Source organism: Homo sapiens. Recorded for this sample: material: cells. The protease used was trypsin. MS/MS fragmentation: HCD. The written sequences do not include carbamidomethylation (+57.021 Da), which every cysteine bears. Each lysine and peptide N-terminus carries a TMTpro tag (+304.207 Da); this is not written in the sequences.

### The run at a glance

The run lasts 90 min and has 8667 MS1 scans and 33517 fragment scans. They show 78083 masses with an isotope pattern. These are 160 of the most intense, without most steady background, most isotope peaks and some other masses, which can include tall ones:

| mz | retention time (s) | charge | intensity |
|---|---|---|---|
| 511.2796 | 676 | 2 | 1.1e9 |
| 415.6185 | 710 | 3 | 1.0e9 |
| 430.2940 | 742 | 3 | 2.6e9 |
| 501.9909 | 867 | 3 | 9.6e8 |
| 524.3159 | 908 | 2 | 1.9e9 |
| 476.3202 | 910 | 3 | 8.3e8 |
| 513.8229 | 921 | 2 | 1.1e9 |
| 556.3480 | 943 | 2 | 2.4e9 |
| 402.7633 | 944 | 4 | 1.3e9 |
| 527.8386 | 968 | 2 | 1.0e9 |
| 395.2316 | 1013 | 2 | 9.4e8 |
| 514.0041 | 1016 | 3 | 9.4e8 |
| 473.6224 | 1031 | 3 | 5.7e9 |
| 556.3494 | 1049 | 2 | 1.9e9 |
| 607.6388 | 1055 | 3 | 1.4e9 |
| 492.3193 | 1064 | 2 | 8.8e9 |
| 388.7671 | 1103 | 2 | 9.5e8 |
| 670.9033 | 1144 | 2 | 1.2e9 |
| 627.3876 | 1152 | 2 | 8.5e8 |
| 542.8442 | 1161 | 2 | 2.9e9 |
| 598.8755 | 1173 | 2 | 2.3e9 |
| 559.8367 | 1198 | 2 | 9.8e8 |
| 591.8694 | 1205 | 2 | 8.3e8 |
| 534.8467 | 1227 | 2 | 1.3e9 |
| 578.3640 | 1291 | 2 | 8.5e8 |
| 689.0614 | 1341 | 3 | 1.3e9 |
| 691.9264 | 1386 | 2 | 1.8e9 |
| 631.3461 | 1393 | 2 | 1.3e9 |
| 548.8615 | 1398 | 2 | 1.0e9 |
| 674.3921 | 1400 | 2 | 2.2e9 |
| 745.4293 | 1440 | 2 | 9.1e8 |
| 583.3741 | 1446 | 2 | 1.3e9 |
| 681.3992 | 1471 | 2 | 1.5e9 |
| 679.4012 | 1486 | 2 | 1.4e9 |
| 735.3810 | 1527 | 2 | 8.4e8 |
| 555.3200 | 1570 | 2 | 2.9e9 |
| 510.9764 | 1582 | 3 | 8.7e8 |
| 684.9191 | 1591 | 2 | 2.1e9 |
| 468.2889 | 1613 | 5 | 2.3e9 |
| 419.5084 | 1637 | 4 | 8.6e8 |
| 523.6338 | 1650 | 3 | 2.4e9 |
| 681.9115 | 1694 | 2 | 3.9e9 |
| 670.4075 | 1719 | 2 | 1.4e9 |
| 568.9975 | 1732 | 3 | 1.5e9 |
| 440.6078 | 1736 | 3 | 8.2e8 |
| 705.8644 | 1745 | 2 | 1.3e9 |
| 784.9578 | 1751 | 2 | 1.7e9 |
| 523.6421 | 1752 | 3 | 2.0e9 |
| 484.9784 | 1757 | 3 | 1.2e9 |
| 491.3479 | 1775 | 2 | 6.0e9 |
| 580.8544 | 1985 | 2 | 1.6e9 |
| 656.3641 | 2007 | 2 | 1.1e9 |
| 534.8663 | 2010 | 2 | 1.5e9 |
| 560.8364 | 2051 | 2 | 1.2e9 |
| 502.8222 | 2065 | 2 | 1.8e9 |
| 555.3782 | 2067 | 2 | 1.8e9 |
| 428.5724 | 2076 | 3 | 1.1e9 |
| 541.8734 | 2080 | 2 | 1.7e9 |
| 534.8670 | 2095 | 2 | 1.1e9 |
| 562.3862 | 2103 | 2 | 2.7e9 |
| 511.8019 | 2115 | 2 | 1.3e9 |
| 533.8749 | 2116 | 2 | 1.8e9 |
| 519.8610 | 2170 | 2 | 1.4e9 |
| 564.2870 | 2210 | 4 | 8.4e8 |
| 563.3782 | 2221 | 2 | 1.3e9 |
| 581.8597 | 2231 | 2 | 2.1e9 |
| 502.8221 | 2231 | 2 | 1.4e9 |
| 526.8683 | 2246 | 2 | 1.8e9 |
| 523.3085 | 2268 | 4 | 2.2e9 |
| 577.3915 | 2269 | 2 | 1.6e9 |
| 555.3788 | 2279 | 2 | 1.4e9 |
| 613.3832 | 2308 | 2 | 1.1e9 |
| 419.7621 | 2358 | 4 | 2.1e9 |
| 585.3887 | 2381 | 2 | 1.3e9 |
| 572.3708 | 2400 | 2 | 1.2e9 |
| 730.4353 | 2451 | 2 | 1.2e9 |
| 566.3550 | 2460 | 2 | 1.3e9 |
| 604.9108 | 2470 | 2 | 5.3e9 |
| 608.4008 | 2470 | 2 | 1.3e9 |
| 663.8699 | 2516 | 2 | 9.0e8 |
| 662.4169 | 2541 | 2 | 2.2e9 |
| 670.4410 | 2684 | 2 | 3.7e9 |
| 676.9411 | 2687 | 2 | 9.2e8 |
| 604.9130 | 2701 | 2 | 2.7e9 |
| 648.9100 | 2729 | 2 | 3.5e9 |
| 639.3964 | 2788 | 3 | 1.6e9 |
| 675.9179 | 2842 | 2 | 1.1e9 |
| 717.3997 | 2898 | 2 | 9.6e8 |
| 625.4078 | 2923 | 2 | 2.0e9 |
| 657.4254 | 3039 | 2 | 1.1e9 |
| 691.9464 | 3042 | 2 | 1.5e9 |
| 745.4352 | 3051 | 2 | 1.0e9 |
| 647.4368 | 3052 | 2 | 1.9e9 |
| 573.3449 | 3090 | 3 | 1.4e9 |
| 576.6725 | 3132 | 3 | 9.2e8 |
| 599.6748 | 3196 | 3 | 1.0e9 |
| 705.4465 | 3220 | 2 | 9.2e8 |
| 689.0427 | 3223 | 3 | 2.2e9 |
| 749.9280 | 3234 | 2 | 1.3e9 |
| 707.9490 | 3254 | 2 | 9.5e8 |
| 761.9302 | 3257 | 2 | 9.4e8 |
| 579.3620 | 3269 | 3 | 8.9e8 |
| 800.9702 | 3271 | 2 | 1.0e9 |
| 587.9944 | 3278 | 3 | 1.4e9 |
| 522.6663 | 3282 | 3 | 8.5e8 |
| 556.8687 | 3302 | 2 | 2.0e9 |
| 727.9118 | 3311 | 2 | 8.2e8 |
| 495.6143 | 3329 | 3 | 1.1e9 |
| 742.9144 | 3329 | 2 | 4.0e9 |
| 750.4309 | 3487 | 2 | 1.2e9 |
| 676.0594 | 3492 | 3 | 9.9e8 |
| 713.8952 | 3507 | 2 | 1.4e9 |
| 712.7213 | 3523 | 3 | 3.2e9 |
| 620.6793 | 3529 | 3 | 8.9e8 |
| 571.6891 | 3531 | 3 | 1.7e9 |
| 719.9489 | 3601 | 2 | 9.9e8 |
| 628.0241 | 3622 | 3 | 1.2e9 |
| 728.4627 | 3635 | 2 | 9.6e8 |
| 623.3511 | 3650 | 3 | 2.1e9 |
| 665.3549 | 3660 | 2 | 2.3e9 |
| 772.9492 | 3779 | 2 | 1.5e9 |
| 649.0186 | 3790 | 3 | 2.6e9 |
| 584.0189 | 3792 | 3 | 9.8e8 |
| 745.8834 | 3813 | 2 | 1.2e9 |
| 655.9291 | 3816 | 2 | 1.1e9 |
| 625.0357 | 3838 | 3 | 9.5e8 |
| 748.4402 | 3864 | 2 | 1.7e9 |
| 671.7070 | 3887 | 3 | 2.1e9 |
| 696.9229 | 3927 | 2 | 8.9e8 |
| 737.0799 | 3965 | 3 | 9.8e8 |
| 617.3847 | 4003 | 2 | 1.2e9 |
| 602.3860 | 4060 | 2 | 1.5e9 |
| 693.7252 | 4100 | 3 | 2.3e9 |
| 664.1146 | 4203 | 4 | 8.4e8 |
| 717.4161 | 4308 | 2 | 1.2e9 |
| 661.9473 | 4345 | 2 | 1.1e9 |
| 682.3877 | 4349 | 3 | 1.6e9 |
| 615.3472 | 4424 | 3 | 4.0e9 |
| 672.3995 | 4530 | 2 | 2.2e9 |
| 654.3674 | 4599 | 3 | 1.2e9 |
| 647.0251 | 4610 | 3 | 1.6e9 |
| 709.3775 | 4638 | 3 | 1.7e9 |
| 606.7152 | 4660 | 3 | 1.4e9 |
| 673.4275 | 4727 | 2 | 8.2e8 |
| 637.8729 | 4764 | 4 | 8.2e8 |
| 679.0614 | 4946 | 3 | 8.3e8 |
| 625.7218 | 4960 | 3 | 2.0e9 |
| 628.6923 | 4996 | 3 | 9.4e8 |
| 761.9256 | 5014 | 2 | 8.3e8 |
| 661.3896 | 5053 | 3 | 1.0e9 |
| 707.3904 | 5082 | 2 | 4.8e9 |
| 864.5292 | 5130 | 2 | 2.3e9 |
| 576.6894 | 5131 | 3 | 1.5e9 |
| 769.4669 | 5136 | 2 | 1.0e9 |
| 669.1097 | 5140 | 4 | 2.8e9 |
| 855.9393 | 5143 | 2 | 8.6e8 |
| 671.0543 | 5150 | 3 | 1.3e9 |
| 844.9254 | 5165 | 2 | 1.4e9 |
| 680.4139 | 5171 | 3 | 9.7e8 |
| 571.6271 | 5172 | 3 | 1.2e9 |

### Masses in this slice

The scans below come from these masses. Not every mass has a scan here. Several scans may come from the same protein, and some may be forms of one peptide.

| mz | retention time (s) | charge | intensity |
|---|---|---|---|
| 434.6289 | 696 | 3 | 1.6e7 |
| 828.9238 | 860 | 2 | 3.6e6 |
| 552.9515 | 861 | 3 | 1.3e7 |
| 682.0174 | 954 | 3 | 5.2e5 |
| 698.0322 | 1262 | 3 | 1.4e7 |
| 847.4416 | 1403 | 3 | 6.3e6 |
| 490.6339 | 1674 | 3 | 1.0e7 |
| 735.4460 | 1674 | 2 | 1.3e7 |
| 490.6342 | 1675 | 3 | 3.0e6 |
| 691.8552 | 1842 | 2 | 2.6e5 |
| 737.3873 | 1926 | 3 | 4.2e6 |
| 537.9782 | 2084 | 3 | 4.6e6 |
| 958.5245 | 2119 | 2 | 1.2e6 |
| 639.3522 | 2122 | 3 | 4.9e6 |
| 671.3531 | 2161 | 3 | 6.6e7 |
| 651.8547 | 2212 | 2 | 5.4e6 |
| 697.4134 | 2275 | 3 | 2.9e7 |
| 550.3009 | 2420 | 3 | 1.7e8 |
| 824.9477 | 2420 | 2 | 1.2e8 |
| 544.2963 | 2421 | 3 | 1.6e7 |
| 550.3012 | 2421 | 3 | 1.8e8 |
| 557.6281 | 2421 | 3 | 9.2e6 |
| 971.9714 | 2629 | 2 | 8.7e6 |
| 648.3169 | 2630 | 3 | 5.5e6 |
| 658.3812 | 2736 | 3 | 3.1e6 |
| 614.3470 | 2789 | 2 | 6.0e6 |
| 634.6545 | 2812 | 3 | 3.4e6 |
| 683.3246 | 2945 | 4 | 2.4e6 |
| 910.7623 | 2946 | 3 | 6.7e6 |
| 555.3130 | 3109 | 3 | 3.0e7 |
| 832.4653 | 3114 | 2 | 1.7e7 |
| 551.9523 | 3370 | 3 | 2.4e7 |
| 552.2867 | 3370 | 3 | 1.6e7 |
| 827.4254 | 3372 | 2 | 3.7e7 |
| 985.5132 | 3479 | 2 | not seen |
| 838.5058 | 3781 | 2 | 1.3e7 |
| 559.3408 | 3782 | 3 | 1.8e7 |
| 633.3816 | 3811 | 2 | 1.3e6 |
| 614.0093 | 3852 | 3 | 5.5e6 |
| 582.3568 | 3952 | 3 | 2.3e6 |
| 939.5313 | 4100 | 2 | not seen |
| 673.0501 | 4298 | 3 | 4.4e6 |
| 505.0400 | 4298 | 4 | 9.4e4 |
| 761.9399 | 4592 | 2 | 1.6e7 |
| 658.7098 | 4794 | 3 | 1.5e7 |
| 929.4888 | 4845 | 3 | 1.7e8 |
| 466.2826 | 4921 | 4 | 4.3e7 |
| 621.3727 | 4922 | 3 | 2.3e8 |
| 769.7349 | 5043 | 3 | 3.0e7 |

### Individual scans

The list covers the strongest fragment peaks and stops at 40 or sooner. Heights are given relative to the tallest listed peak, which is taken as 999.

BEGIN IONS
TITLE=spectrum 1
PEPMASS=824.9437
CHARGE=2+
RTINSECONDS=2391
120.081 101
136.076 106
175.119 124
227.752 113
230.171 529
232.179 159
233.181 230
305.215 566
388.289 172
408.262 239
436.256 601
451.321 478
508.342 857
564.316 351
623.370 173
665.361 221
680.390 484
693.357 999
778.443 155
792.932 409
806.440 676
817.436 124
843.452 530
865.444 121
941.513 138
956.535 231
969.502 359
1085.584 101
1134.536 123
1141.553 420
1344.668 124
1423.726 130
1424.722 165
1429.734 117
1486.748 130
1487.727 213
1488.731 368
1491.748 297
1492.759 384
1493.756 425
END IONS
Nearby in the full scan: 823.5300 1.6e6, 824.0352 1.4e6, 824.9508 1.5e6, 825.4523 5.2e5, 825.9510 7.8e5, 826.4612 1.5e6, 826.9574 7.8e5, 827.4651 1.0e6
Sequence: MQELYGDGK 0.90
Protein: 17S U2 SnRNP complex component HTATSF1 (HTATSF1, O43719)
Explained peaks: y1 = 451.321 | y2 = 508.342 | y3 = 623.370 | y4 = 680.390 | y5 = 843.452 | y6 = 956.535 | y7 = 1085.584 | b1 = 436.256 | b2 = 564.316 | b3 = 693.357 | b4 = 806.440 | b5 = 969.502 | b7 = 1141.553 | a1 = 408.262 | a3 = 665.361 | a4 = 778.443 | a5 = 941.513 | Y immonium = 136.076 | intact tag = 305.215

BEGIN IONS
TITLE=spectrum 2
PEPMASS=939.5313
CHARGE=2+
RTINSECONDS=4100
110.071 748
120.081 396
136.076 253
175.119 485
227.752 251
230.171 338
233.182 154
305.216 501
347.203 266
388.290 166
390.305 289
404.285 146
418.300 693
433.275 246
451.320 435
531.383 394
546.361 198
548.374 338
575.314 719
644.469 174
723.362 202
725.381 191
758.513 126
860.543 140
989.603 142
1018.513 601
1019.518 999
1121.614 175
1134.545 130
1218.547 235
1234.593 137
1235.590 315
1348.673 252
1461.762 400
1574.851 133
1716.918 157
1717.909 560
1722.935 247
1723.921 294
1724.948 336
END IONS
Sequence: LLLTDGAVTDVEATR 0.99
Protein: Copine-1 (CPNE1, Q99829)
Explained peaks: y1 = 175.119 | y3 = 347.203 | y5 = 575.314 | y10 = 1018.513 | y12 = 1234.593 | b1 = 418.300 | b2 = 531.383 | b3 = 644.469 | b5 = 860.543 | a1 = 390.305 | intact tag = 305.216

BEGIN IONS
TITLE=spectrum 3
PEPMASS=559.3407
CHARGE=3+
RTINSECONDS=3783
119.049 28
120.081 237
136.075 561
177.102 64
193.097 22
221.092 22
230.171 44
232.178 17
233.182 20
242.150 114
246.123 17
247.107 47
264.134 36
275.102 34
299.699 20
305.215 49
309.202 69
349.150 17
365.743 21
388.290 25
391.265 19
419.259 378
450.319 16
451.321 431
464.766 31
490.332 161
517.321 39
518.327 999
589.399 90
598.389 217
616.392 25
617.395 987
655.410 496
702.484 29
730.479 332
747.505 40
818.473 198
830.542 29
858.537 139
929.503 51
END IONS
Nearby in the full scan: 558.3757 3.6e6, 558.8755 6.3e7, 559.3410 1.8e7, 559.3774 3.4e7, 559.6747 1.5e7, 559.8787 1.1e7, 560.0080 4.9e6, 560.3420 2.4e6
Sequence: NVVLQYGFK 0.99
Protein: Carnosine N-methyltransferase (CARNMT1, Q8N4J0)
Explained peaks: y1 = 451.321 | y2 = 598.389 | y2^2+ = 299.699 | y3 = 655.410 | y4 = 818.473 | b1 = 419.259 | b2 = 518.327 | b3 = 617.395 | b4 = 730.479 | b5 = 858.537 | y5-NH3 = 929.503 | a1 = 391.265 | a2 = 490.332 | a3 = 589.399 | a4 = 702.484 | a5 = 830.542 | YG-CO internal = 193.097 | YG internal = 221.092 | LQ internal = 242.150 | QYG internal = 349.150 | F immonium = 120.081 | Y immonium = 136.075 | intact tag = 305.215

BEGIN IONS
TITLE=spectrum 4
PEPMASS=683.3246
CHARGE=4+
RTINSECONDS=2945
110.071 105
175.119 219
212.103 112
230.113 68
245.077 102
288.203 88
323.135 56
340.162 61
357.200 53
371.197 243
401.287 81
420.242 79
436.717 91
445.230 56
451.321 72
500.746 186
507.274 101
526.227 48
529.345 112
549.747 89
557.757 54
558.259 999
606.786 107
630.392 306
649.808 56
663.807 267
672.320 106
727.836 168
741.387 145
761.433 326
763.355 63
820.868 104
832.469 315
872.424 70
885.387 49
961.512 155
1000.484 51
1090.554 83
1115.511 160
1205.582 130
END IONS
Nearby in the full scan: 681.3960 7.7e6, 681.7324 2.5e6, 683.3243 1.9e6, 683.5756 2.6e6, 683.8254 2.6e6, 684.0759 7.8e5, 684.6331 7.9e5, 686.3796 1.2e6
Sequence: DSPHMQDPNQADEEAMTQIIR 0.99
Protein: Nuclear transcription factor Y subunit alpha (NFYA, P23511)
Explained peaks: y1 = 175.119 | y2 = 288.203 | y3 = 401.287 | y4 = 529.345 | y5 = 630.392 | y6 = 761.433 | y7 = 832.469 | y8 = 961.512 | y9 = 1090.554 | y10 = 1205.582 | b1 = 420.242 | b2 = 507.274 | b4 = 741.387 | b4^2+ = 371.197 | b5 = 872.424 | b5^2+ = 436.717 | b6 = 1000.484 | b6^2+ = 500.746 | b7 = 1115.511 | b7^2+ = 558.259 | b8^2+ = 606.786 | b9^2+ = 663.807 | b10^2+ = 727.836 | b11^2+ = 763.355 | b12^2+ = 820.868 | b13^2+ = 885.387 | b7-NH3^2+ = 549.747 | PN internal = 212.103 | TQ internal = 230.113 | DE internal = 245.077 | PNQ internal = 340.162 | PNQAD internal = 526.227 | H immonium = 110.071

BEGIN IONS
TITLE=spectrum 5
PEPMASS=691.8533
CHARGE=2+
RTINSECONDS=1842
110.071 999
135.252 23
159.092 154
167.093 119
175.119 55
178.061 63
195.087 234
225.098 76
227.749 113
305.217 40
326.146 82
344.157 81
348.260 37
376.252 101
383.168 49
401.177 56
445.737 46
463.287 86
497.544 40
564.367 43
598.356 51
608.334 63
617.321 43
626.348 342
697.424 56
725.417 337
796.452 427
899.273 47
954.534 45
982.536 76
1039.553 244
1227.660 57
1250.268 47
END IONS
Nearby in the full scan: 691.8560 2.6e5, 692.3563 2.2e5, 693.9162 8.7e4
Sequence: ASYVAWGHST 0.99
Protein: Omega-amidase NIT2 (NIT2, Q9NQR4)
Explained peaks: y3 = 344.157 | y4 = 401.177 | b1 = 376.252 | b2 = 463.287 | b3 = 626.348 | b4 = 725.417 | b5 = 796.452 | b6 = 982.536 | b7 = 1039.553 | y3-H2O = 326.146 | y4-H2O = 383.168 | b3-H2O = 608.334 | a1 = 348.260 | a3 = 598.356 | a4 = 697.424 | a6 = 954.534 | GH-CO internal = 167.093 | GH internal = 195.087 | HS internal = 225.098 | H immonium = 110.071 | W immonium = 159.092 | intact tag = 305.217

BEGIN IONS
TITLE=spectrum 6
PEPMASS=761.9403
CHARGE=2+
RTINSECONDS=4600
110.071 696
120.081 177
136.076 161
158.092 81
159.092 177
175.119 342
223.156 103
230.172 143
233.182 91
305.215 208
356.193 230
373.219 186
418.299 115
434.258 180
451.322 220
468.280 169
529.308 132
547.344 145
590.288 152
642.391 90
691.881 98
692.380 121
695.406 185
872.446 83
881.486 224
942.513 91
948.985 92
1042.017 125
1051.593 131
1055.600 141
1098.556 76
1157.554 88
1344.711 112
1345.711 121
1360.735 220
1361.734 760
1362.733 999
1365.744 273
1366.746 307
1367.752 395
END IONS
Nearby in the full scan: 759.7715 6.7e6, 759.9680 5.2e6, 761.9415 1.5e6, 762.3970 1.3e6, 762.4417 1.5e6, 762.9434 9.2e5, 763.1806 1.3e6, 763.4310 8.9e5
Sequence: YLNWIGVPTR 0.99
Protein: 6-phosphofructo-2-kinase/fructose-2,6-bisphosphatase 4 (PFKFB4, Q16877)
Explained peaks: y1 = 175.119 | y3 = 373.219 | y5 = 529.308 | y6 = 642.391 | y8 = 942.513 | y9 = 1055.600 | b1 = 468.280 | b3 = 695.406 | b4 = 881.486 | b6 = 1051.593 | y1-NH3 = 158.092 | y3-NH3 = 356.193 | Y immonium = 136.076 | W immonium = 159.092 | intact tag = 305.215

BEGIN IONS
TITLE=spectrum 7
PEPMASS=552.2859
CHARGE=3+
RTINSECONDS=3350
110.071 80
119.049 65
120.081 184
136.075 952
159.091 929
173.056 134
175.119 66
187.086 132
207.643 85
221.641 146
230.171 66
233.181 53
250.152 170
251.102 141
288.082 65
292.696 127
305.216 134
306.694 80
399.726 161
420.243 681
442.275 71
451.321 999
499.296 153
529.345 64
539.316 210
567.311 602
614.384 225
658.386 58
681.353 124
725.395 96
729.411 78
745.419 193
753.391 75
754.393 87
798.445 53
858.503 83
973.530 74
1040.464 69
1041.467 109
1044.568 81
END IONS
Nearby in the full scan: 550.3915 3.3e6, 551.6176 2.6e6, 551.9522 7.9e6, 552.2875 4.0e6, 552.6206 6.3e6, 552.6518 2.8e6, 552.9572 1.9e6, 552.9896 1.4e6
Sequence: DFWGDDYK as its M+1 isotope 0.99
Protein: Cell growth-regulating nucleolar protein (LYAR, Q9NX58)
Explained peaks: y1 = 451.321 | y2 = 614.384 | y3 = 729.411 | b1 = 420.243 | b2 = 567.311 | b3 = 753.391 | b6 = 1040.464 | a2 = 539.316 | a3 = 725.395 | GD internal = 173.056 | GDD internal = 288.082 | F immonium = 120.081 | Y immonium = 136.075 | W immonium = 159.091 | intact tag = 305.216 | b3 isotope = 754.393 | b6 isotope = 1041.467

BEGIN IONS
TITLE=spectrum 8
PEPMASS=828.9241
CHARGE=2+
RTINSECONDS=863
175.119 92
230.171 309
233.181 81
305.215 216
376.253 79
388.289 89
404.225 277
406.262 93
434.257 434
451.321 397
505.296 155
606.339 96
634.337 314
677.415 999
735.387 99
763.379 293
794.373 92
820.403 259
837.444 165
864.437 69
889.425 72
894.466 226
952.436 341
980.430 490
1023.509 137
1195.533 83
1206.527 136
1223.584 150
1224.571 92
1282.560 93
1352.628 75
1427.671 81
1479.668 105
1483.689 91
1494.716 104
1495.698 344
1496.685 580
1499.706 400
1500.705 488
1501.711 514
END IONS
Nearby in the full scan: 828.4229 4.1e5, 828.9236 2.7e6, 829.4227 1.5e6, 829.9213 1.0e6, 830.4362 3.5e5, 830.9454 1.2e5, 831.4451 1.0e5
Sequence: EAEEGCPEK 0.99
Protein: 17S U2 SnRNP complex component HTATSF1 (HTATSF1, O43719)
Explained peaks: y1 = 451.321 | y3 = 677.415 | y4 = 837.444 | y5 = 894.466 | y6 = 1023.509 | y8 = 1223.584 | b1 = 434.257 | b2 = 505.296 | b3 = 634.337 | b4 = 763.379 | b5 = 820.403 | b6 = 980.430 | b8 = 1206.527 | a1 = 406.262 | a3 = 606.339 | a4 = 735.387 | a6 = 952.436 | intact tag = 305.215

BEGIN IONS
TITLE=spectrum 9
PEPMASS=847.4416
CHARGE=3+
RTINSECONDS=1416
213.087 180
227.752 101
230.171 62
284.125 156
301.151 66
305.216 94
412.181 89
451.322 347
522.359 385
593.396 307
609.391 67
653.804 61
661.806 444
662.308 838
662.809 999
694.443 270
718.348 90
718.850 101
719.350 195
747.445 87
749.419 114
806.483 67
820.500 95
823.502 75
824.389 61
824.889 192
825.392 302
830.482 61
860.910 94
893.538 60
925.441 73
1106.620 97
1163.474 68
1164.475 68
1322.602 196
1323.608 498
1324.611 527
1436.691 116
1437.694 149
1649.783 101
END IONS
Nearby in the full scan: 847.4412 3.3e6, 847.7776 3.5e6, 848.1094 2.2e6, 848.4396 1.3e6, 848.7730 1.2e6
Sequence: RTEEEEEDLPDAQTAAK 0.99
Protein: Regulator of G-protein signaling 10 (RGS10, O43665)
Explained peaks: y1 = 451.322 | y2 = 522.359 | y3 = 593.396 | y4 = 694.443 | y6 = 893.538 | b8 = 1322.602 | b8^2+ = 661.806 | b9^2+ = 718.348 | b11^2+ = 824.389 | PDA internal = 284.125 | AQT internal = 301.151 | PDAQ internal = 412.181 | intact tag = 305.216 | b9^2+ isotope = 718.850

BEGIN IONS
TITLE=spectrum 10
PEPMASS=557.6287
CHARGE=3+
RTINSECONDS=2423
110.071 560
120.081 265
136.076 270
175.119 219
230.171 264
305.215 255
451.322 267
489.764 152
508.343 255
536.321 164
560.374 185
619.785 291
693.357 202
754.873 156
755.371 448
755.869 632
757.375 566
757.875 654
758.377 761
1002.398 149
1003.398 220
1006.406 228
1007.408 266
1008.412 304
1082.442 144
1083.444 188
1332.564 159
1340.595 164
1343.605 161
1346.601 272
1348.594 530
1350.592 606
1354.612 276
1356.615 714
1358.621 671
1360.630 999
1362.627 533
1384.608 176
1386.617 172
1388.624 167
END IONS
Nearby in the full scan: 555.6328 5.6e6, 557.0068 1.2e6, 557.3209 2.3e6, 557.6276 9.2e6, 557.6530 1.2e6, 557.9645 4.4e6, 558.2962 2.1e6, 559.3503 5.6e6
Sequence: unknown

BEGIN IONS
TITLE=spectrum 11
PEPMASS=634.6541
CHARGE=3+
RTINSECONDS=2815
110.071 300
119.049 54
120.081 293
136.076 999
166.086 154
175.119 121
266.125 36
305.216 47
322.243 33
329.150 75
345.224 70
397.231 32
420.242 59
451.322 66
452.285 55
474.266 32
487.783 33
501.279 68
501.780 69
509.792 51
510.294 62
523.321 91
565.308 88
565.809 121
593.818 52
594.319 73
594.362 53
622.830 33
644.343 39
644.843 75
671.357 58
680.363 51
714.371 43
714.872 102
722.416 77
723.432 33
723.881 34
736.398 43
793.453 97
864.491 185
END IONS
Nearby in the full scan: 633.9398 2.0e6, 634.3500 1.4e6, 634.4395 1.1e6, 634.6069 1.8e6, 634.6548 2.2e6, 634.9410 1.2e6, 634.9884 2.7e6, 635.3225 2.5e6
Sequence: FAAQAAHQGTASQYF 0.99
Protein: Copine-1 (CPNE1, Q99829)
Explained peaks: y1 = 166.086 | y2 = 329.150 | b1 = 452.285 | b2 = 523.321 | b3 = 594.362 | b4 = 722.416 | b5 = 793.453 | b6 = 864.491 | b7^2+ = 501.279 | b8^2+ = 565.308 | b9^2+ = 593.818 | b10^2+ = 644.343 | b12-H2O^2+ = 714.371 | HQ internal = 266.125 | H immonium = 110.071 | F immonium = 120.081 | Y immonium = 136.076 | intact tag = 305.216 | b7^2+ isotope = 501.780 | b8^2+ isotope = 565.809 | b9^2+ isotope = 594.319

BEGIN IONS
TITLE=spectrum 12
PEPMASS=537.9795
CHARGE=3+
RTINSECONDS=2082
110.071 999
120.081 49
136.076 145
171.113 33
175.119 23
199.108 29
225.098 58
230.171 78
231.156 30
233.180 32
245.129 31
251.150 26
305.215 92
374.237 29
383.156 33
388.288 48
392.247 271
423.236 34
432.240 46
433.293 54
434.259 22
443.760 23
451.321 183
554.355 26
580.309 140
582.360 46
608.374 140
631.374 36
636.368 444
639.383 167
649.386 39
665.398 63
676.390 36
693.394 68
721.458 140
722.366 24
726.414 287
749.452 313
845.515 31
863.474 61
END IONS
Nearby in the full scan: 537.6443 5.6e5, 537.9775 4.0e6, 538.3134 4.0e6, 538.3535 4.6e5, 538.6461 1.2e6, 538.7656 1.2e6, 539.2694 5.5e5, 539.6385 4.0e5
Sequence: SPFLHSGMK 0.99
Protein: AT-rich interactive domain-containing protein 1A (ARID1A, O14497)
Explained peaks: y1 = 451.321 | y2 = 582.360 | y3 = 639.383 | y4 = 726.414 | y5 = 863.474 | y5^2+ = 432.240 | b1 = 392.247 | b3 = 636.368 | b4 = 749.452 | b5^2+ = 443.760 | y5-H2O^2+ = 423.236 | a3 = 608.374 | a4 = 721.458 | HS internal = 225.098 | PF internal = 245.129 | LH internal = 251.150 | H immonium = 110.071 | F immonium = 120.081 | intact tag = 305.215

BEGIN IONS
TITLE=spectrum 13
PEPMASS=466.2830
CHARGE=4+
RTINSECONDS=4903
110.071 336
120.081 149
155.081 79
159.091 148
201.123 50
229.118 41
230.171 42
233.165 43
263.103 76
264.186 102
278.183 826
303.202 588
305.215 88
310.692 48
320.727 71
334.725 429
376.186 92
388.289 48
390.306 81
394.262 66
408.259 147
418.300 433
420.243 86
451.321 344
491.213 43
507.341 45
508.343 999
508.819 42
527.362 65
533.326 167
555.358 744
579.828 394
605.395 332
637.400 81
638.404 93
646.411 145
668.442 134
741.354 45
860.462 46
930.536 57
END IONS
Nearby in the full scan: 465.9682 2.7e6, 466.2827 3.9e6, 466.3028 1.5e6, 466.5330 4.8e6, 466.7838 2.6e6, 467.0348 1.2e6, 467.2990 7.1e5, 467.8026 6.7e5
Sequence: IHLFDIDVPGK 0.99
Protein: Omega-amidase NIT2 (NIT2, Q9NQR4)
Explained peaks: y1 = 451.321 | y2 = 508.343 | y3 = 605.395 | y3^2+ = 303.202 | b1 = 418.300 | b2 = 555.358 | b2^2+ = 278.183 | b3 = 668.442 | b3^2+ = 334.725 | b4^2+ = 408.259 | b5 = 930.536 | b7^2+ = 579.828 | a1 = 390.306 | a2 = 527.362 | PG internal = 155.081 | DI-CO internal = 201.123 | DI internal = 229.118 | FD internal = 263.103 | LFD internal = 376.186 | FDID internal = 491.213 | H immonium = 110.071 | F immonium = 120.081 | intact tag = 305.215

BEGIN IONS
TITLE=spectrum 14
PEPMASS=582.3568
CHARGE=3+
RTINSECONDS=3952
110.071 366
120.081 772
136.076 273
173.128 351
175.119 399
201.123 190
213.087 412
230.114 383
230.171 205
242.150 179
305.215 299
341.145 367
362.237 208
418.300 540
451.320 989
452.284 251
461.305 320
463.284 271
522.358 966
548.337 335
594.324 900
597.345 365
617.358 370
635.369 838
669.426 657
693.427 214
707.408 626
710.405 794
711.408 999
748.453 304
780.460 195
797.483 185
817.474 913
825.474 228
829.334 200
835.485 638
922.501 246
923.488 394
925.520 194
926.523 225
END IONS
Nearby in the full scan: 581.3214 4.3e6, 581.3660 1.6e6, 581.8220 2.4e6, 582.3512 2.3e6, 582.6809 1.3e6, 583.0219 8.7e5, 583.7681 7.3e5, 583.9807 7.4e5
Sequence: GVSSLSIQFAK 0.99
Protein: F-actin-uncapping protein LRRC16A (CARMIL1, Q5VZK9)
Explained peaks: y1 = 451.320 | y2 = 522.358 | y3 = 669.426 | y4 = 797.483 | b1 = 362.237 | b2 = 461.305 | b3 = 548.337 | b4 = 635.369 | b5 = 748.453 | b6 = 835.485 | y4-NH3 = 780.460 | b4-H2O = 617.358 | b6-H2O = 817.474 | SL-CO internal = 173.128 | SL internal = 201.123 | IQ internal = 242.150 | F immonium = 120.081 | intact tag = 305.215

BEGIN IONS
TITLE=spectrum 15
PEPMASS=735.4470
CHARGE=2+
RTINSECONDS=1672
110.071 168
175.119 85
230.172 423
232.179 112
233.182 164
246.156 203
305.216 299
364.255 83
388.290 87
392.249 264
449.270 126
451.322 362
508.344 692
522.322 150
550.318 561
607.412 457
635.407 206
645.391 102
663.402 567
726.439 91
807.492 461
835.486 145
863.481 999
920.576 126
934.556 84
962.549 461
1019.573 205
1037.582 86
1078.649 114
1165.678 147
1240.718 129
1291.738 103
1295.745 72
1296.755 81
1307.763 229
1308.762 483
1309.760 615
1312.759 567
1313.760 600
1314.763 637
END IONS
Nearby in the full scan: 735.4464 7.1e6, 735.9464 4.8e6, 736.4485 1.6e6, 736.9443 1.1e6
Sequence: SGTIAEVGK 0.99
Protein: Glycogen debranching enzyme (AGL, P35573)
Explained peaks: y1 = 451.322 | y2 = 508.344 | y3 = 607.412 | y5 = 807.492 | y6 = 920.576 | y8 = 1078.649 | b1 = 392.249 | b2 = 449.270 | b3 = 550.318 | b4 = 663.402 | b6 = 863.481 | b7 = 962.549 | b8 = 1019.573 | b4-H2O = 645.391 | a1 = 364.255 | a3 = 522.322 | a4 = 635.407 | a6 = 835.486 | a7 = 934.556 | precursor-H2O^2+ = 726.439 | intact tag = 305.216

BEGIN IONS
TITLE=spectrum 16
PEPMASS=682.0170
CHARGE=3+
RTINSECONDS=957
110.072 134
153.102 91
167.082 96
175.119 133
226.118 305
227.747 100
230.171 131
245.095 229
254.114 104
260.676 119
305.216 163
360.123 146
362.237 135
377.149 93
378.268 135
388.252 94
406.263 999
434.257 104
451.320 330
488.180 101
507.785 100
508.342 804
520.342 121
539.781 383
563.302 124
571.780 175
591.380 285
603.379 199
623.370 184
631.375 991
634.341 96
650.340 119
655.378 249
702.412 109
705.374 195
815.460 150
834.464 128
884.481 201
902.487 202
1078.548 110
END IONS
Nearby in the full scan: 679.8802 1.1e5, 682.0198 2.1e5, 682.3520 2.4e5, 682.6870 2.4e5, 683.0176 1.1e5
Sequence: TPQPSSPM(ox)DQM(ox)GK 0.99
Protein: AT-rich interactive domain-containing protein 1A (ARID1A, O14497)
Explained peaks: y1 = 451.320 | y2 = 508.342 | y3 = 655.378 | y7^2+ = 571.780 | b1 = 406.263 | b3 = 631.375 | b5 = 815.460 | b6 = 902.487 | y3-CH4SO = 591.380 | y5-CH4SO = 834.464 | y7-CH4SO = 1078.548 | y7-CH4SO^2+ = 539.781 | b6-H2O = 884.481 | a1 = 378.268 | a3 = 603.379 | PQ internal = 226.118 | PM(ox) internal = 245.095 | PM(ox)D internal = 360.123 | PM(ox)DQ internal = 488.180 | intact tag = 305.216

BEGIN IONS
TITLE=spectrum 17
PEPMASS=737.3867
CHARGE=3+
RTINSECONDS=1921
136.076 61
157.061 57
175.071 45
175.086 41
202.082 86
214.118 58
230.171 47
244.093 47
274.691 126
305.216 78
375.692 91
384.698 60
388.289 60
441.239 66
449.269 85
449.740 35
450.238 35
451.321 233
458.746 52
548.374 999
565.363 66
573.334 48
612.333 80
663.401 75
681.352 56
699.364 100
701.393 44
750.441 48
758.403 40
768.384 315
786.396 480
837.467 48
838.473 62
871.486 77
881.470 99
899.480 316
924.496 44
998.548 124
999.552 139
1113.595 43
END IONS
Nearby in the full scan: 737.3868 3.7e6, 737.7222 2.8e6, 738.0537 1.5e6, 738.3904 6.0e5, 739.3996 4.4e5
Sequence: GSYSSIVNSSSSSDPK 0.99
Protein: Transmembrane protein 131 (TMEM131, Q92545)
Explained peaks: y1 = 451.321 | y2 = 548.374 | y2^2+ = 274.691 | y3 = 663.401 | y4 = 750.441 | y5 = 837.467 | y6 = 924.496 | b2 = 449.269 | b3 = 612.333 | b4 = 699.364 | b5 = 786.396 | b6 = 899.480 | b7 = 998.548 | b4-H2O = 681.352 | b5-H2O = 768.384 | b6-H2O = 881.470 | a5 = 758.403 | a6 = 871.486 | SS-H2O internal = 157.061 | SS internal = 175.071 | NS internal = 202.082 | VN internal = 214.118 | Y immonium = 136.076 | intact tag = 305.216 | b7 isotope = 999.552

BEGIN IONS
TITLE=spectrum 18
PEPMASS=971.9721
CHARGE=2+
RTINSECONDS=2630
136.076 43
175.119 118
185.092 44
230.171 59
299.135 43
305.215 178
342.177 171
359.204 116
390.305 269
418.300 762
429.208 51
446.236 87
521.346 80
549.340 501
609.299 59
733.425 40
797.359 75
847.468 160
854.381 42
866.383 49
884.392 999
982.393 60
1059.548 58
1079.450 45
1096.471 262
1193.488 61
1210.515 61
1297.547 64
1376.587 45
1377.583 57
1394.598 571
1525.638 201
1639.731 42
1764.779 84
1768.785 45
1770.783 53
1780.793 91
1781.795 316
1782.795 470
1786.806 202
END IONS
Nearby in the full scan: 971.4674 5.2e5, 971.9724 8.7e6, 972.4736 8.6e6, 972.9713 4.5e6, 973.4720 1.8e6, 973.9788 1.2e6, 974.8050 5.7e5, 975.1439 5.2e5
Sequence: LMPSNPDSGMYSPSR 0.99
Protein: AT-rich interactive domain-containing protein 1A (ARID1A, O14497)
Explained peaks: y1 = 175.119 | y3 = 359.204 | y4 = 446.236 | y5 = 609.299 | y7 = 797.359 | y8 = 884.392 | y10 = 1096.471 | y11 = 1210.515 | y12 = 1297.547 | y13 = 1394.598 | y14 = 1525.638 | b1 = 418.300 | b2 = 549.340 | b4 = 733.425 | b5 = 847.468 | b7 = 1059.548 | y3-NH3 = 342.177 | y4-NH3 = 429.208 | y8-H2O = 866.383 | y9-NH3 = 982.393 | y10-NH3 = 1079.450 | y11-NH3 = 1193.488 | y13-H2O = 1376.587 | y13-NH3 = 1377.583 | a1 = 390.305 | a2 = 521.346 | PS internal = 185.092 | PSN internal = 299.135 | Y immonium = 136.076 | intact tag = 305.215

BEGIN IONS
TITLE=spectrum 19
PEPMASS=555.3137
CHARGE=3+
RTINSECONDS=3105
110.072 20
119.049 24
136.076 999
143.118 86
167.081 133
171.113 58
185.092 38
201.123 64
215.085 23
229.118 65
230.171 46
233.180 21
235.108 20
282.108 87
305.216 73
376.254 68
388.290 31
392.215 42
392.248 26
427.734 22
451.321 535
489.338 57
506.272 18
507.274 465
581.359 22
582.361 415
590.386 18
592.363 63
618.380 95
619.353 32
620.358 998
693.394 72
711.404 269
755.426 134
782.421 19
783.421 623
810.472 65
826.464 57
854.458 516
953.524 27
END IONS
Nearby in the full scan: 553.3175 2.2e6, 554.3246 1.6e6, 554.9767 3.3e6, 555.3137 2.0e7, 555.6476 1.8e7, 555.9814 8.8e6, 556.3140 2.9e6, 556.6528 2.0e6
Sequence: SDLYAVEMK 0.99
Protein: Omega-amidase NIT2 (NIT2, Q9NQR4)
Explained peaks: y1 = 451.321 | y2 = 582.361 | y3 = 711.404 | y4 = 810.472 | b1 = 392.248 | b2 = 507.274 | b3 = 620.358 | b4 = 783.421 | b5 = 854.458 | b6 = 953.524 | y3-H2O = 693.394 | a3 = 592.363 | a4 = 755.426 | a5 = 826.464 | AV-CO internal = 143.118 | AV internal = 171.113 | DL-CO internal = 201.123 | DL internal = 229.118 | YA internal = 235.108 | Y immonium = 136.076 | intact tag = 305.216

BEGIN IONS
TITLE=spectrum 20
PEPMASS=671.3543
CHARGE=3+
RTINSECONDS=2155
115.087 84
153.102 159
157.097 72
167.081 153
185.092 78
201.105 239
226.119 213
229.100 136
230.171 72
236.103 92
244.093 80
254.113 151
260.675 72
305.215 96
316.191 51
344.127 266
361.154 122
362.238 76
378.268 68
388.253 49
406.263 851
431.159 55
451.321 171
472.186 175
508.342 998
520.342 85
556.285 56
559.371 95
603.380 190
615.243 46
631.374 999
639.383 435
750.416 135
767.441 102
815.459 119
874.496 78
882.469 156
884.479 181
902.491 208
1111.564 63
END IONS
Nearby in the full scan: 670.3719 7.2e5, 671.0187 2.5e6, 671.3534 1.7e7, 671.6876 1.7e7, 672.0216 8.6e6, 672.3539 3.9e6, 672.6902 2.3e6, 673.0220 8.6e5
Relative to scan 16, this peptide measures about 31.99 Da lighter. Shared peaks include that scan's b1, b3, b5, b6, y1 and y2.
Sequence: TPQPSSPMDQMGK 0.99
Protein: AT-rich interactive domain-containing protein 1A (ARID1A, O14497)
Explained peaks: y1 = 451.321 | y2 = 508.342 | y3 = 639.383 | y4 = 767.441 | y5 = 882.469 | b1 = 406.263 | b3 = 631.374 | b5 = 815.459 | b6 = 902.491 | y4-NH3 = 750.416 | b6-H2O = 884.479 | a1 = 378.268 | a3 = 603.380 | a6 = 874.496 | PS-CO internal = 157.097 | PS-H2O internal = 167.081 | PS internal = 185.092 | PM-CO internal = 201.105 | PQ internal = 226.119 | PM internal = 229.100 | DQ internal = 244.093 | PMD internal = 344.127 | SPMD internal = 431.159 | PMDQ internal = 472.186 | PSSPMD internal = 615.243 | intact tag = 305.215

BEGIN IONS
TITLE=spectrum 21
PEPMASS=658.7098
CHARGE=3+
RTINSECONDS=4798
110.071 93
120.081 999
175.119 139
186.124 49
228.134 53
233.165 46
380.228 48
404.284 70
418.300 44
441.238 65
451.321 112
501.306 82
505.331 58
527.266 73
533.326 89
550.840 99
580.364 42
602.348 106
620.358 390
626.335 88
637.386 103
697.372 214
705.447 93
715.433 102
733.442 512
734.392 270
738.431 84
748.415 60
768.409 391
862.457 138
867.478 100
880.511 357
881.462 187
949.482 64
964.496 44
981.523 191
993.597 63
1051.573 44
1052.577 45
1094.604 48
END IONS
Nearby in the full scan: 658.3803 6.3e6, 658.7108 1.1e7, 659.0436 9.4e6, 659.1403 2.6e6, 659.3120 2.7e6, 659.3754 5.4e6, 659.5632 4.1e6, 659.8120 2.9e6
Sequence: VESIFLNVAAVNTHR 0.99
Protein: 6-phosphofructo-2-kinase/fructose-2,6-bisphosphatase 4 (PFKFB4, Q16877)
Explained peaks: y1 = 175.119 | y4 = 527.266 | y5 = 626.335 | y6 = 697.372 | y7 = 768.409 | y8 = 867.478 | y9 = 981.523 | y10 = 1094.604 | b1 = 404.284 | b2 = 533.326 | b3 = 620.358 | b4 = 733.442 | b5 = 880.511 | b6 = 993.597 | y9-NH3 = 964.496 | b3-H2O = 602.348 | b4-H2O = 715.433 | a2 = 505.331 | a4 = 705.447 | LN internal = 228.134 | H immonium = 110.071 | F immonium = 120.081

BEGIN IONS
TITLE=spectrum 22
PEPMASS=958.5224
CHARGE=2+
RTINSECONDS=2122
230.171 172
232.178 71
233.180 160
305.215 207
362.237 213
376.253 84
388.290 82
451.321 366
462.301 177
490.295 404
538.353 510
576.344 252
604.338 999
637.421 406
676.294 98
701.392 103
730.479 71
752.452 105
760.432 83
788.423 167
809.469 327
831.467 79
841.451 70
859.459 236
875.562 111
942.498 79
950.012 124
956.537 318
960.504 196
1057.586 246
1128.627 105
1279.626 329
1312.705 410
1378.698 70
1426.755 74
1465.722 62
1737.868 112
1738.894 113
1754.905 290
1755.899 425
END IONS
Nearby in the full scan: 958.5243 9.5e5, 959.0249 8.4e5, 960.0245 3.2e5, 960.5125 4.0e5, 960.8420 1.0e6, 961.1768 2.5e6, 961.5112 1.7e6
Sequence: GQNPSATFGDVSK 0.99
Protein: TOX high mobility group box family member 2 (TOX2, Q96NM4)
Explained peaks: y1 = 451.321 | y2 = 538.353 | y3 = 637.421 | y4 = 752.452 | y5 = 809.469 | y6 = 956.537 | y7 = 1057.586 | y8 = 1128.627 | y10 = 1312.705 | y11 = 1426.755 | b1 = 362.237 | b2 = 490.295 | b3 = 604.338 | b4 = 701.392 | b5 = 788.423 | b6 = 859.459 | b7 = 960.504 | b10 = 1279.626 | b11 = 1378.698 | b12 = 1465.722 | b6-H2O = 841.451 | b7-H2O = 942.498 | a2 = 462.301 | a3 = 576.344 | a5 = 760.432 | a6 = 831.467 | precursor-NH3^2+ = 950.012 | intact tag = 305.215

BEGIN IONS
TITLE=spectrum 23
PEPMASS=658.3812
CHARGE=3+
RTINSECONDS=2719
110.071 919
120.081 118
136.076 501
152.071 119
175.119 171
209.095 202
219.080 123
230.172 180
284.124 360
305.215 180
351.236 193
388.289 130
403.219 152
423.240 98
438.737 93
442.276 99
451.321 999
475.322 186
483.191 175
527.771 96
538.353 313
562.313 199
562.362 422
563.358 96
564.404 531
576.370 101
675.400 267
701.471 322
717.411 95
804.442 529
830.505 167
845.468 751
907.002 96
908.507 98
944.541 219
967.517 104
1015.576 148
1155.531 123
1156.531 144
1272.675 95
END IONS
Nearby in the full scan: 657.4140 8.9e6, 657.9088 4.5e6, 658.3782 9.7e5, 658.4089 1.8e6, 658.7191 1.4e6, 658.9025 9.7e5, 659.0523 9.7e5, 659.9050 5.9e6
Sequence: GLSPADVAQEHLK 0.99
Protein: Zinc finger protein GLI2 (GLI2, P10070)
Explained peaks: y1 = 451.321 | y2 = 564.404 | y3 = 701.471 | y3^2+ = 351.236 | y4 = 830.505 | b2 = 475.322 | b6 = 845.468 | b7 = 944.541 | b8 = 1015.576 | b10 = 1272.675 | PAD internal = 284.124 | H immonium = 110.071 | intact tag = 305.215

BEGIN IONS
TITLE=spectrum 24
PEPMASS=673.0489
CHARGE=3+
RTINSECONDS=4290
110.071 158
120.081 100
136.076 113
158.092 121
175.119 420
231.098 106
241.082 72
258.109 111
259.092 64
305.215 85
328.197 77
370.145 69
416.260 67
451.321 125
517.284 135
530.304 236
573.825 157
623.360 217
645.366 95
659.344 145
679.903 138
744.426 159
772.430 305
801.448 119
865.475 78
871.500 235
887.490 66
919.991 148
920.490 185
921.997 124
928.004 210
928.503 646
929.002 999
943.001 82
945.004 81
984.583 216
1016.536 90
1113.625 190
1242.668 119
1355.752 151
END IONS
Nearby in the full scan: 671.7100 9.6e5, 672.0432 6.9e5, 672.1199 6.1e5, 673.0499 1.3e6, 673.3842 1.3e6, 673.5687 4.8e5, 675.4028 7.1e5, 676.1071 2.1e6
Sequence: SNRLEELVLENAGLR 0.99
Protein: F-actin-uncapping protein LRRC16A (CARMIL1, Q5VZK9)
Explained peaks: y1 = 175.119 | y4 = 416.260 | y5 = 530.304 | y6 = 659.344 | y7 = 772.430 | y8 = 871.500 | y9 = 984.583 | y10 = 1113.625 | y11 = 1242.668 | y12 = 1355.752 | b6^2+ = 517.284 | b7^2+ = 573.825 | b8^2+ = 623.360 | b9^2+ = 679.903 | b10^2+ = 744.426 | b11^2+ = 801.448 | b13^2+ = 865.475 | y1-NH3 = 158.092 | y3-NH3 = 328.197 | b3-NH3 = 645.366 | b5-NH3 = 887.490 | b6-NH3 = 1016.536 | EE-CO internal = 231.098 | EE-H2O internal = 241.082 | EE internal = 259.092 | intact tag = 305.215

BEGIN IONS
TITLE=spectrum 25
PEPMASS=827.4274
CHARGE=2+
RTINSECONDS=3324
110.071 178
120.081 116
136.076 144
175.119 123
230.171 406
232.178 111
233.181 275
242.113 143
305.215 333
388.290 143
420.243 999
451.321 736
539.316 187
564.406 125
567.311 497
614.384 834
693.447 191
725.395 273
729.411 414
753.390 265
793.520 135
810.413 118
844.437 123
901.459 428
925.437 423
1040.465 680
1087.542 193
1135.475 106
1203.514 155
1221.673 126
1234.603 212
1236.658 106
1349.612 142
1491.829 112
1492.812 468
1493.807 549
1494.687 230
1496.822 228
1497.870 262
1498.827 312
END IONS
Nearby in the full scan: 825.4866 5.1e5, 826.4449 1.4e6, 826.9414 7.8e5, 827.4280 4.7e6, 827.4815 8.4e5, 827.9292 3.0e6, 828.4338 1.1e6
Sequence: DFWGDDYK 0.99
Protein: Cell growth-regulating nucleolar protein (LYAR, Q9NX58)
Explained peaks: y1 = 451.321 | y2 = 614.384 | y3 = 729.411 | y4 = 844.437 | y5 = 901.459 | y6 = 1087.542 | y7 = 1234.603 | b1 = 420.243 | b2 = 567.311 | b3 = 753.390 | b4 = 810.413 | b5 = 925.437 | b6 = 1040.465 | a2 = 539.316 | a3 = 725.395 | F immonium = 120.081 | Y immonium = 136.076 | intact tag = 305.215

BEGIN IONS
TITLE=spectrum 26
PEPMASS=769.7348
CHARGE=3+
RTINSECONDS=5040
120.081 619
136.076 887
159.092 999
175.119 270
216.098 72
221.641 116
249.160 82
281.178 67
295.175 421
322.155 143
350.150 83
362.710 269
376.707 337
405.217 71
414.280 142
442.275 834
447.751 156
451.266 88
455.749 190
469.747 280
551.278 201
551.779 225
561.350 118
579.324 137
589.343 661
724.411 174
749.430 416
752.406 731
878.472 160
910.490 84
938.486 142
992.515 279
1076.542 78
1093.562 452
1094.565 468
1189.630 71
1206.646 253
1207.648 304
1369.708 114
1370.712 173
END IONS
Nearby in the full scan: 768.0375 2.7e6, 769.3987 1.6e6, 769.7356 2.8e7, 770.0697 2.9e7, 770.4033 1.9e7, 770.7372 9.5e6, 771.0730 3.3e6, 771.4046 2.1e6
Sequence: HFYWYLTNEGIQYLR 0.99
Protein: Small ribosomal subunit protein eS10 (RPS10, P46783)
Explained peaks: y1 = 175.119 | y3 = 451.266 | y4 = 579.324 | y6 = 749.430 | y7 = 878.472 | y8 = 992.515 | y9 = 1093.562 | y10 = 1206.646 | y11 = 1369.708 | b1 = 442.275 | b1^2+ = 221.641 | b2 = 589.343 | b2^2+ = 295.175 | b3 = 752.406 | b3^2+ = 376.707 | b4 = 938.486 | b4^2+ = 469.747 | b5^2+ = 551.278 | y9-NH3 = 1076.542 | y10-NH3 = 1189.630 | a1 = 414.280 | a2 = 561.350 | a3 = 724.411 | a4 = 910.490 | TN internal = 216.098 | YW-CO internal = 322.155 | YW internal = 350.150 | IQY internal = 405.217 | F immonium = 120.081 | Y immonium = 136.076 | W immonium = 159.092 | b5^2+ isotope = 551.779 | y9 isotope = 1094.565 | y10 isotope = 1207.648 | y11 isotope = 1370.712

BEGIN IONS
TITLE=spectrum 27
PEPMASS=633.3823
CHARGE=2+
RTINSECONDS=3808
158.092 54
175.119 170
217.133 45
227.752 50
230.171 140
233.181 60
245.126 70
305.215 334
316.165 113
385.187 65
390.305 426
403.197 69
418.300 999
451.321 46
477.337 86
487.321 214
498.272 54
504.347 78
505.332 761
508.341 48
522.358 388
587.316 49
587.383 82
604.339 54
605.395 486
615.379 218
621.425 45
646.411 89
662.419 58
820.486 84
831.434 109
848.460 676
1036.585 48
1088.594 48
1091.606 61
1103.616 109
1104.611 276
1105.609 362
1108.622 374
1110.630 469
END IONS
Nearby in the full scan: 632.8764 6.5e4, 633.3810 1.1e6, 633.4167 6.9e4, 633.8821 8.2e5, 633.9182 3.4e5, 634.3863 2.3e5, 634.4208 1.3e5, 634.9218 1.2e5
Sequence: IPFASLASR 0.99
Protein: Glycogen debranching enzyme (AGL, P35573)
Explained peaks: y1 = 175.119 | y6 = 604.339 | y8 = 848.460 | b1 = 418.300 | b3 = 662.419 | b5 = 820.486 | y1-NH3 = 158.092 | y2-NH3 = 245.126 | y3-NH3 = 316.165 | y6-NH3 = 587.316 | y8-NH3 = 831.434 | a1 = 390.305 | PFAS internal = 403.197 | intact tag = 305.215

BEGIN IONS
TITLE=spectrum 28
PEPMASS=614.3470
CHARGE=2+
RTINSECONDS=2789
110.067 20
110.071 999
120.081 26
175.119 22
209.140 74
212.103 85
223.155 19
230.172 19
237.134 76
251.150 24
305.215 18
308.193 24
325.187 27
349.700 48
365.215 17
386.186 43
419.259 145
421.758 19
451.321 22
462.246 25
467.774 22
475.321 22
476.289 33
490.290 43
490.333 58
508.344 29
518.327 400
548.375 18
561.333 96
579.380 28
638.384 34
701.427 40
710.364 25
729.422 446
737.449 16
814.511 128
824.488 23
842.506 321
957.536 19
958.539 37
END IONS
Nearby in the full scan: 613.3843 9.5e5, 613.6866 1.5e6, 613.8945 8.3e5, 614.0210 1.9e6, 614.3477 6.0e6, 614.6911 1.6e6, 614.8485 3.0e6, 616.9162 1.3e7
Sequence: NVPNLHVM 0.95
Protein: Small ribosomal subunit protein eS10 (RPS10, P46783) (or a close relative)
Explained peaks: y3 = 386.186 | y6 = 710.364 | b1 = 419.259 | b2 = 518.327 | b4 = 729.422 | b5 = 842.506 | b6^2+ = 490.290 | b5-H2O = 824.488 | a2 = 490.333 | a4 = 701.427 | a5 = 814.511 | HV-CO internal = 209.140 | PN internal = 212.103 | LH-CO internal = 223.155 | HV internal = 237.134 | LH internal = 251.150 | PNL internal = 325.187 | PNLH internal = 462.246 | H immonium = 110.071 | intact tag = 305.215

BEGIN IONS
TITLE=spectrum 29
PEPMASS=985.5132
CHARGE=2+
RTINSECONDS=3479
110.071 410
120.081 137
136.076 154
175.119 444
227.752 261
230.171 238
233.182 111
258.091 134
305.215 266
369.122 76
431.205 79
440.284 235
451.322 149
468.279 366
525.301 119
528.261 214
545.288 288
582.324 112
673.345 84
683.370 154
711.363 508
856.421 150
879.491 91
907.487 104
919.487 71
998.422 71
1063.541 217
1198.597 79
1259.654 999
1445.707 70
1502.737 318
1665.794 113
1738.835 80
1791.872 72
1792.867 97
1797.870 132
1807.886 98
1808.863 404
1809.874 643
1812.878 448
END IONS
Sequence: YGGEPVGSFVQPCLR 0.99
Protein: Glycogen debranching enzyme (AGL, P35573)
Explained peaks: y1 = 175.119 | y4 = 545.288 | y5 = 673.345 | y7 = 919.487 | y9 = 1063.541 | y11 = 1259.654 | y13 = 1445.707 | y14 = 1502.737 | b1 = 468.279 | b2 = 525.301 | b3 = 582.324 | b4 = 711.363 | b6 = 907.487 | b9 = 1198.597 | y3-NH3 = 431.205 | y4-NH3 = 528.261 | b13-NH3 = 1665.794 | a1 = 440.284 | a4 = 683.370 | a6 = 879.491 | PC internal = 258.091 | F immonium = 120.081 | Y immonium = 136.076 | intact tag = 305.215

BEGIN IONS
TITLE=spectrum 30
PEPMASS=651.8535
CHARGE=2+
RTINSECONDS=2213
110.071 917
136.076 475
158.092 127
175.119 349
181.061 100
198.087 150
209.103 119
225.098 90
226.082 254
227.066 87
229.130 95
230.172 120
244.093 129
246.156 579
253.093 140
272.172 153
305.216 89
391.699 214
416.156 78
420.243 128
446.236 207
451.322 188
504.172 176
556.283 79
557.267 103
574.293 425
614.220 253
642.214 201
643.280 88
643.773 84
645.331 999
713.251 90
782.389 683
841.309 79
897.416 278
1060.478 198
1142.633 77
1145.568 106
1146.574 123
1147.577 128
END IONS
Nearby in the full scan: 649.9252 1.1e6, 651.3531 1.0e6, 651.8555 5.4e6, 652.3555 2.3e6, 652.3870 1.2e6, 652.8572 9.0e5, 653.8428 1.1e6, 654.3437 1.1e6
Sequence: not identified

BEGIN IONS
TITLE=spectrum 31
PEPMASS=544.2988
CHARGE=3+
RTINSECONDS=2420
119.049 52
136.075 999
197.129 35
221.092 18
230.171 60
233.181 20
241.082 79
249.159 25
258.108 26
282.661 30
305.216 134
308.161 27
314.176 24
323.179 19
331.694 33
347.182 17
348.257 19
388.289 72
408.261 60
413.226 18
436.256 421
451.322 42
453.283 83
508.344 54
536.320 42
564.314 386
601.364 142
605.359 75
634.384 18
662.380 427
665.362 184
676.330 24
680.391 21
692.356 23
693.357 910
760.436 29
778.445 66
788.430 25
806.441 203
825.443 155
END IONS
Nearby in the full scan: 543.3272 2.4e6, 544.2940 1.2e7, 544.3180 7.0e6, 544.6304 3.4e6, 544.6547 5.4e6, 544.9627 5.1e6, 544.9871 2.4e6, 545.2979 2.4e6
Relative to scan 1, the neutral mass is about 18.00 Da lighter. Shared peaks include scan 1's b1, b2, b3, b4, y1 and y2. Shifted by that mass: that scan's y3 to 605.359, y4 to 662.380, y5 to 825.443.
Sequence: MQELYGD(-h2o)GK 0.90
Protein: 17S U2 SnRNP complex component HTATSF1 (HTATSF1, O43719)
Explained peaks: y1 = 451.322 | y2 = 508.344 | y3 = 605.359 | y4 = 662.380 | y4^2+ = 331.694 | y5 = 825.443 | y5^2+ = 413.226 | b1 = 436.256 | b2 = 564.314 | b3 = 693.357 | b4 = 806.441 | y4-NH3^2+ = 323.179 | b3-NH3 = 676.330 | b4-H2O = 788.430 | a1 = 408.261 | a2 = 536.320 | a3 = 665.362 | a4 = 778.445 | YG internal = 221.092 | QE internal = 258.108 | Y immonium = 136.075 | intact tag = 305.216

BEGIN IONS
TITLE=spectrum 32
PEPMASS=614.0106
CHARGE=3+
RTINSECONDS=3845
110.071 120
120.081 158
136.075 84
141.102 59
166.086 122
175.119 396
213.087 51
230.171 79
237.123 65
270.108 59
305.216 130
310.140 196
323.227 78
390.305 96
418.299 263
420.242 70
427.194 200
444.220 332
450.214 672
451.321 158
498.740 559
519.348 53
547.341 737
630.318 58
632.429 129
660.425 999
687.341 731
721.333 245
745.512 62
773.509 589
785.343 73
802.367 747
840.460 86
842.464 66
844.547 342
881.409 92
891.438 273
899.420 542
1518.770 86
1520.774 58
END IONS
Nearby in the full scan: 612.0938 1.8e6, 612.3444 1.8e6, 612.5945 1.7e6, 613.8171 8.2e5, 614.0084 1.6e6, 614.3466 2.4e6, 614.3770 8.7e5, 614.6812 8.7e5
Sequence: IEILAPPN(deam)GSVPGDR 0.99
Protein: Aminoacyl tRNA synthase complex-interacting multifunctional protein 1 (AIMP1, Q12904)
Explained peaks: y1 = 175.119 | y4 = 444.220 | y6 = 630.318 | y7 = 687.341 | y8 = 802.367 | y9 = 899.420 | y9^2+ = 450.214 | y10^2+ = 498.740 | b1 = 418.299 | b2 = 547.341 | b3 = 660.425 | b4 = 773.509 | b5 = 844.547 | y4-NH3 = 427.194 | y8-NH3 = 785.343 | y9-H2O = 881.409 | a1 = 390.305 | a2 = 519.348 | a3 = 632.429 | a4 = 745.512 | PN(deam) internal = 213.087 | PN(deam)G internal = 270.108 | PPN(deam) internal = 310.140 | intact tag = 305.216

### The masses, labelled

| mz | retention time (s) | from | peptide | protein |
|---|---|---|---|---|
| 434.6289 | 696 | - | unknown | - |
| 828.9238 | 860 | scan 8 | EAEEGCPEK | HTATSF1 |
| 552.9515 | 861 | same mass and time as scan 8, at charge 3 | EAEEGCPEK | HTATSF1 |
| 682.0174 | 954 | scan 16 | TPQPSSPM(ox)DQM(ox)GK | ARID1A |
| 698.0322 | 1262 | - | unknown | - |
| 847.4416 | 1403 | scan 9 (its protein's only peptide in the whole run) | RTEEEEEDLPDAQTAAK | RGS10 (rests on one peptide) |
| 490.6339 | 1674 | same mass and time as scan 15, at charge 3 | SGTIAEVGK | AGL |
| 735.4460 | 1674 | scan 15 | SGTIAEVGK | AGL |
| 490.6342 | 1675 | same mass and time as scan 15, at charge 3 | SGTIAEVGK | AGL |
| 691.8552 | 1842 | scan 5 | ASYVAWGHST | NIT2 |
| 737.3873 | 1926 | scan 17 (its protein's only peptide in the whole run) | GSYSSIVNSSSSSDPK | TMEM131 (rests on one peptide) |
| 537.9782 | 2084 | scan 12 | SPFLHSGMK | ARID1A |
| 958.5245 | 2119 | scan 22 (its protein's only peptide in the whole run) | GQNPSATFGDVSK | TOX2 (rests on one peptide) |
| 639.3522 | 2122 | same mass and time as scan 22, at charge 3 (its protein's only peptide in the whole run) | GQNPSATFGDVSK | TOX2 (rests on one peptide) |
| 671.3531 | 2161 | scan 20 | TPQPSSPMDQMGK | ARID1A |
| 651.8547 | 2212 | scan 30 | unknown | - |
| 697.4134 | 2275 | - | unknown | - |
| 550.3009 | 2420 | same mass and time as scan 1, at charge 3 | MQELYGDGK | HTATSF1 |
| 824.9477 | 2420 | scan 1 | MQELYGDGK | HTATSF1 |
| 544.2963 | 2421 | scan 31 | MQELYGD(-h2o)GK | HTATSF1 |
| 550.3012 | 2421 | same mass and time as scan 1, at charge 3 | MQELYGDGK | HTATSF1 |
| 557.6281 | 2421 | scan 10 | unknown | - |
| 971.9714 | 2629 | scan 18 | LMPSNPDSGMYSPSR | ARID1A |
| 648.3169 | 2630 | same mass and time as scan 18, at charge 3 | LMPSNPDSGMYSPSR | ARID1A |
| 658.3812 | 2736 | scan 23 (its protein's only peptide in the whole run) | GLSPADVAQEHLK | GLI2 (rests on one peptide) |
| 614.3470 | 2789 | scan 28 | NVPNLHVM | RPS10 (or a close relative) |
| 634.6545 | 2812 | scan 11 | FAAQAAHQGTASQYF | CPNE1 |
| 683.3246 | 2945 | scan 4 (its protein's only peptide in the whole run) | DSPHMQDPNQADEEAMTQIIR | NFYA (rests on one peptide) |
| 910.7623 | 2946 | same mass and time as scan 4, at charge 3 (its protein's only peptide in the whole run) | DSPHMQDPNQADEEAMTQIIR | NFYA (rests on one peptide) |
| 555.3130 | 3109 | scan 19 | SDLYAVEMK | NIT2 |
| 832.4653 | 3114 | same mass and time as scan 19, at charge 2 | SDLYAVEMK | NIT2 |
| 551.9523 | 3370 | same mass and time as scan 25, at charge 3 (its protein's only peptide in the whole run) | DFWGDDYK | LYAR (rests on one peptide) |
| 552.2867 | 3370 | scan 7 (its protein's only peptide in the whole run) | DFWGDDYK as its M+1 isotope | LYAR (rests on one peptide) |
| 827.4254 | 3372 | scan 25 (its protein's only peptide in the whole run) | DFWGDDYK | LYAR (rests on one peptide) |
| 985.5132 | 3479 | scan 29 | YGGEPVGSFVQPCLR | AGL |
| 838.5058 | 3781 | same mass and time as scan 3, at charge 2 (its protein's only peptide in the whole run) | NVVLQYGFK | CARNMT1 (rests on one peptide) |
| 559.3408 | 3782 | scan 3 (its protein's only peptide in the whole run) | NVVLQYGFK | CARNMT1 (rests on one peptide) |
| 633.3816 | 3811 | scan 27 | IPFASLASR | AGL |
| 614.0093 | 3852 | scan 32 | IEILAPPN(deam)GSVPGDR | AIMP1 |
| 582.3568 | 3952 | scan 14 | GVSSLSIQFAK | CARMIL1 |
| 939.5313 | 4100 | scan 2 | LLLTDGAVTDVEATR | CPNE1 |
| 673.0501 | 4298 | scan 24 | SNRLEELVLENAGLR | CARMIL1 |
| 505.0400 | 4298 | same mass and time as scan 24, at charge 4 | SNRLEELVLENAGLR | CARMIL1 |
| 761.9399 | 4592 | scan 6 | YLNWIGVPTR | PFKFB4 |
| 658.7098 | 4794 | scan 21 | VESIFLNVAAVNTHR | PFKFB4 |
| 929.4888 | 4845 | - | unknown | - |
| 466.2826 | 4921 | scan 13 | IHLFDIDVPGK | NIT2 |
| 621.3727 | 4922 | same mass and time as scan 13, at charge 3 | IHLFDIDVPGK | NIT2 |
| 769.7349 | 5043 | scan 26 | HFYWYLTNEGIQYLR | RPS10 |

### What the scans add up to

- Scans 1, 8 and 31: 2 peptides of 17S U2 SnRNP complex component HTATSF1 (HTATSF1, O43719). These scans cover residues 18-26 and 457-465 of its 755 residues.
- Scans 2 and 11: 2 peptides of Copine-1 (CPNE1, Q99829). These scans cover residues 401-415 and 418-432 of its 537 residues.
- Scans 5, 13 and 19: 3 peptides of Omega-amidase NIT2 (NIT2, Q9NQR4). These scans cover residues 113-123, 214-223 and 266-274 of its 276 residues.
- Scans 6 and 21: 2 peptides of 6-phosphofructo-2-kinase/fructose-2,6-bisphosphatase 4 (PFKFB4, Q16877). These scans cover residues 62-71 and 432-446 of its 469 residues.
- Scans 12, 16, 18 and 20: 3 peptides of AT-rich interactive domain-containing protein 1A (ARID1A, O14497). These scans cover residues 377-389, 1309-1323 and 1604-1612 of its 2285 residues.
- Scans 14 and 24: 2 peptides of F-actin-uncapping protein LRRC16A (CARMIL1, Q5VZK9). These scans cover residues 245-259 and 292-302 of its 1371 residues.
- Scans 15, 27 and 29: 3 peptides of Glycogen debranching enzyme (AGL, P35573). These scans cover residues 596-610, 890-898 and 978-986 of its 1532 residues.
- Scans 26 and 28: 2 peptides of Small ribosomal subunit protein eS10 (RPS10, P46783). These scans cover residues 39-46 and 66-80 of its 165 residues. 1 of the peptides could also come from a close relative.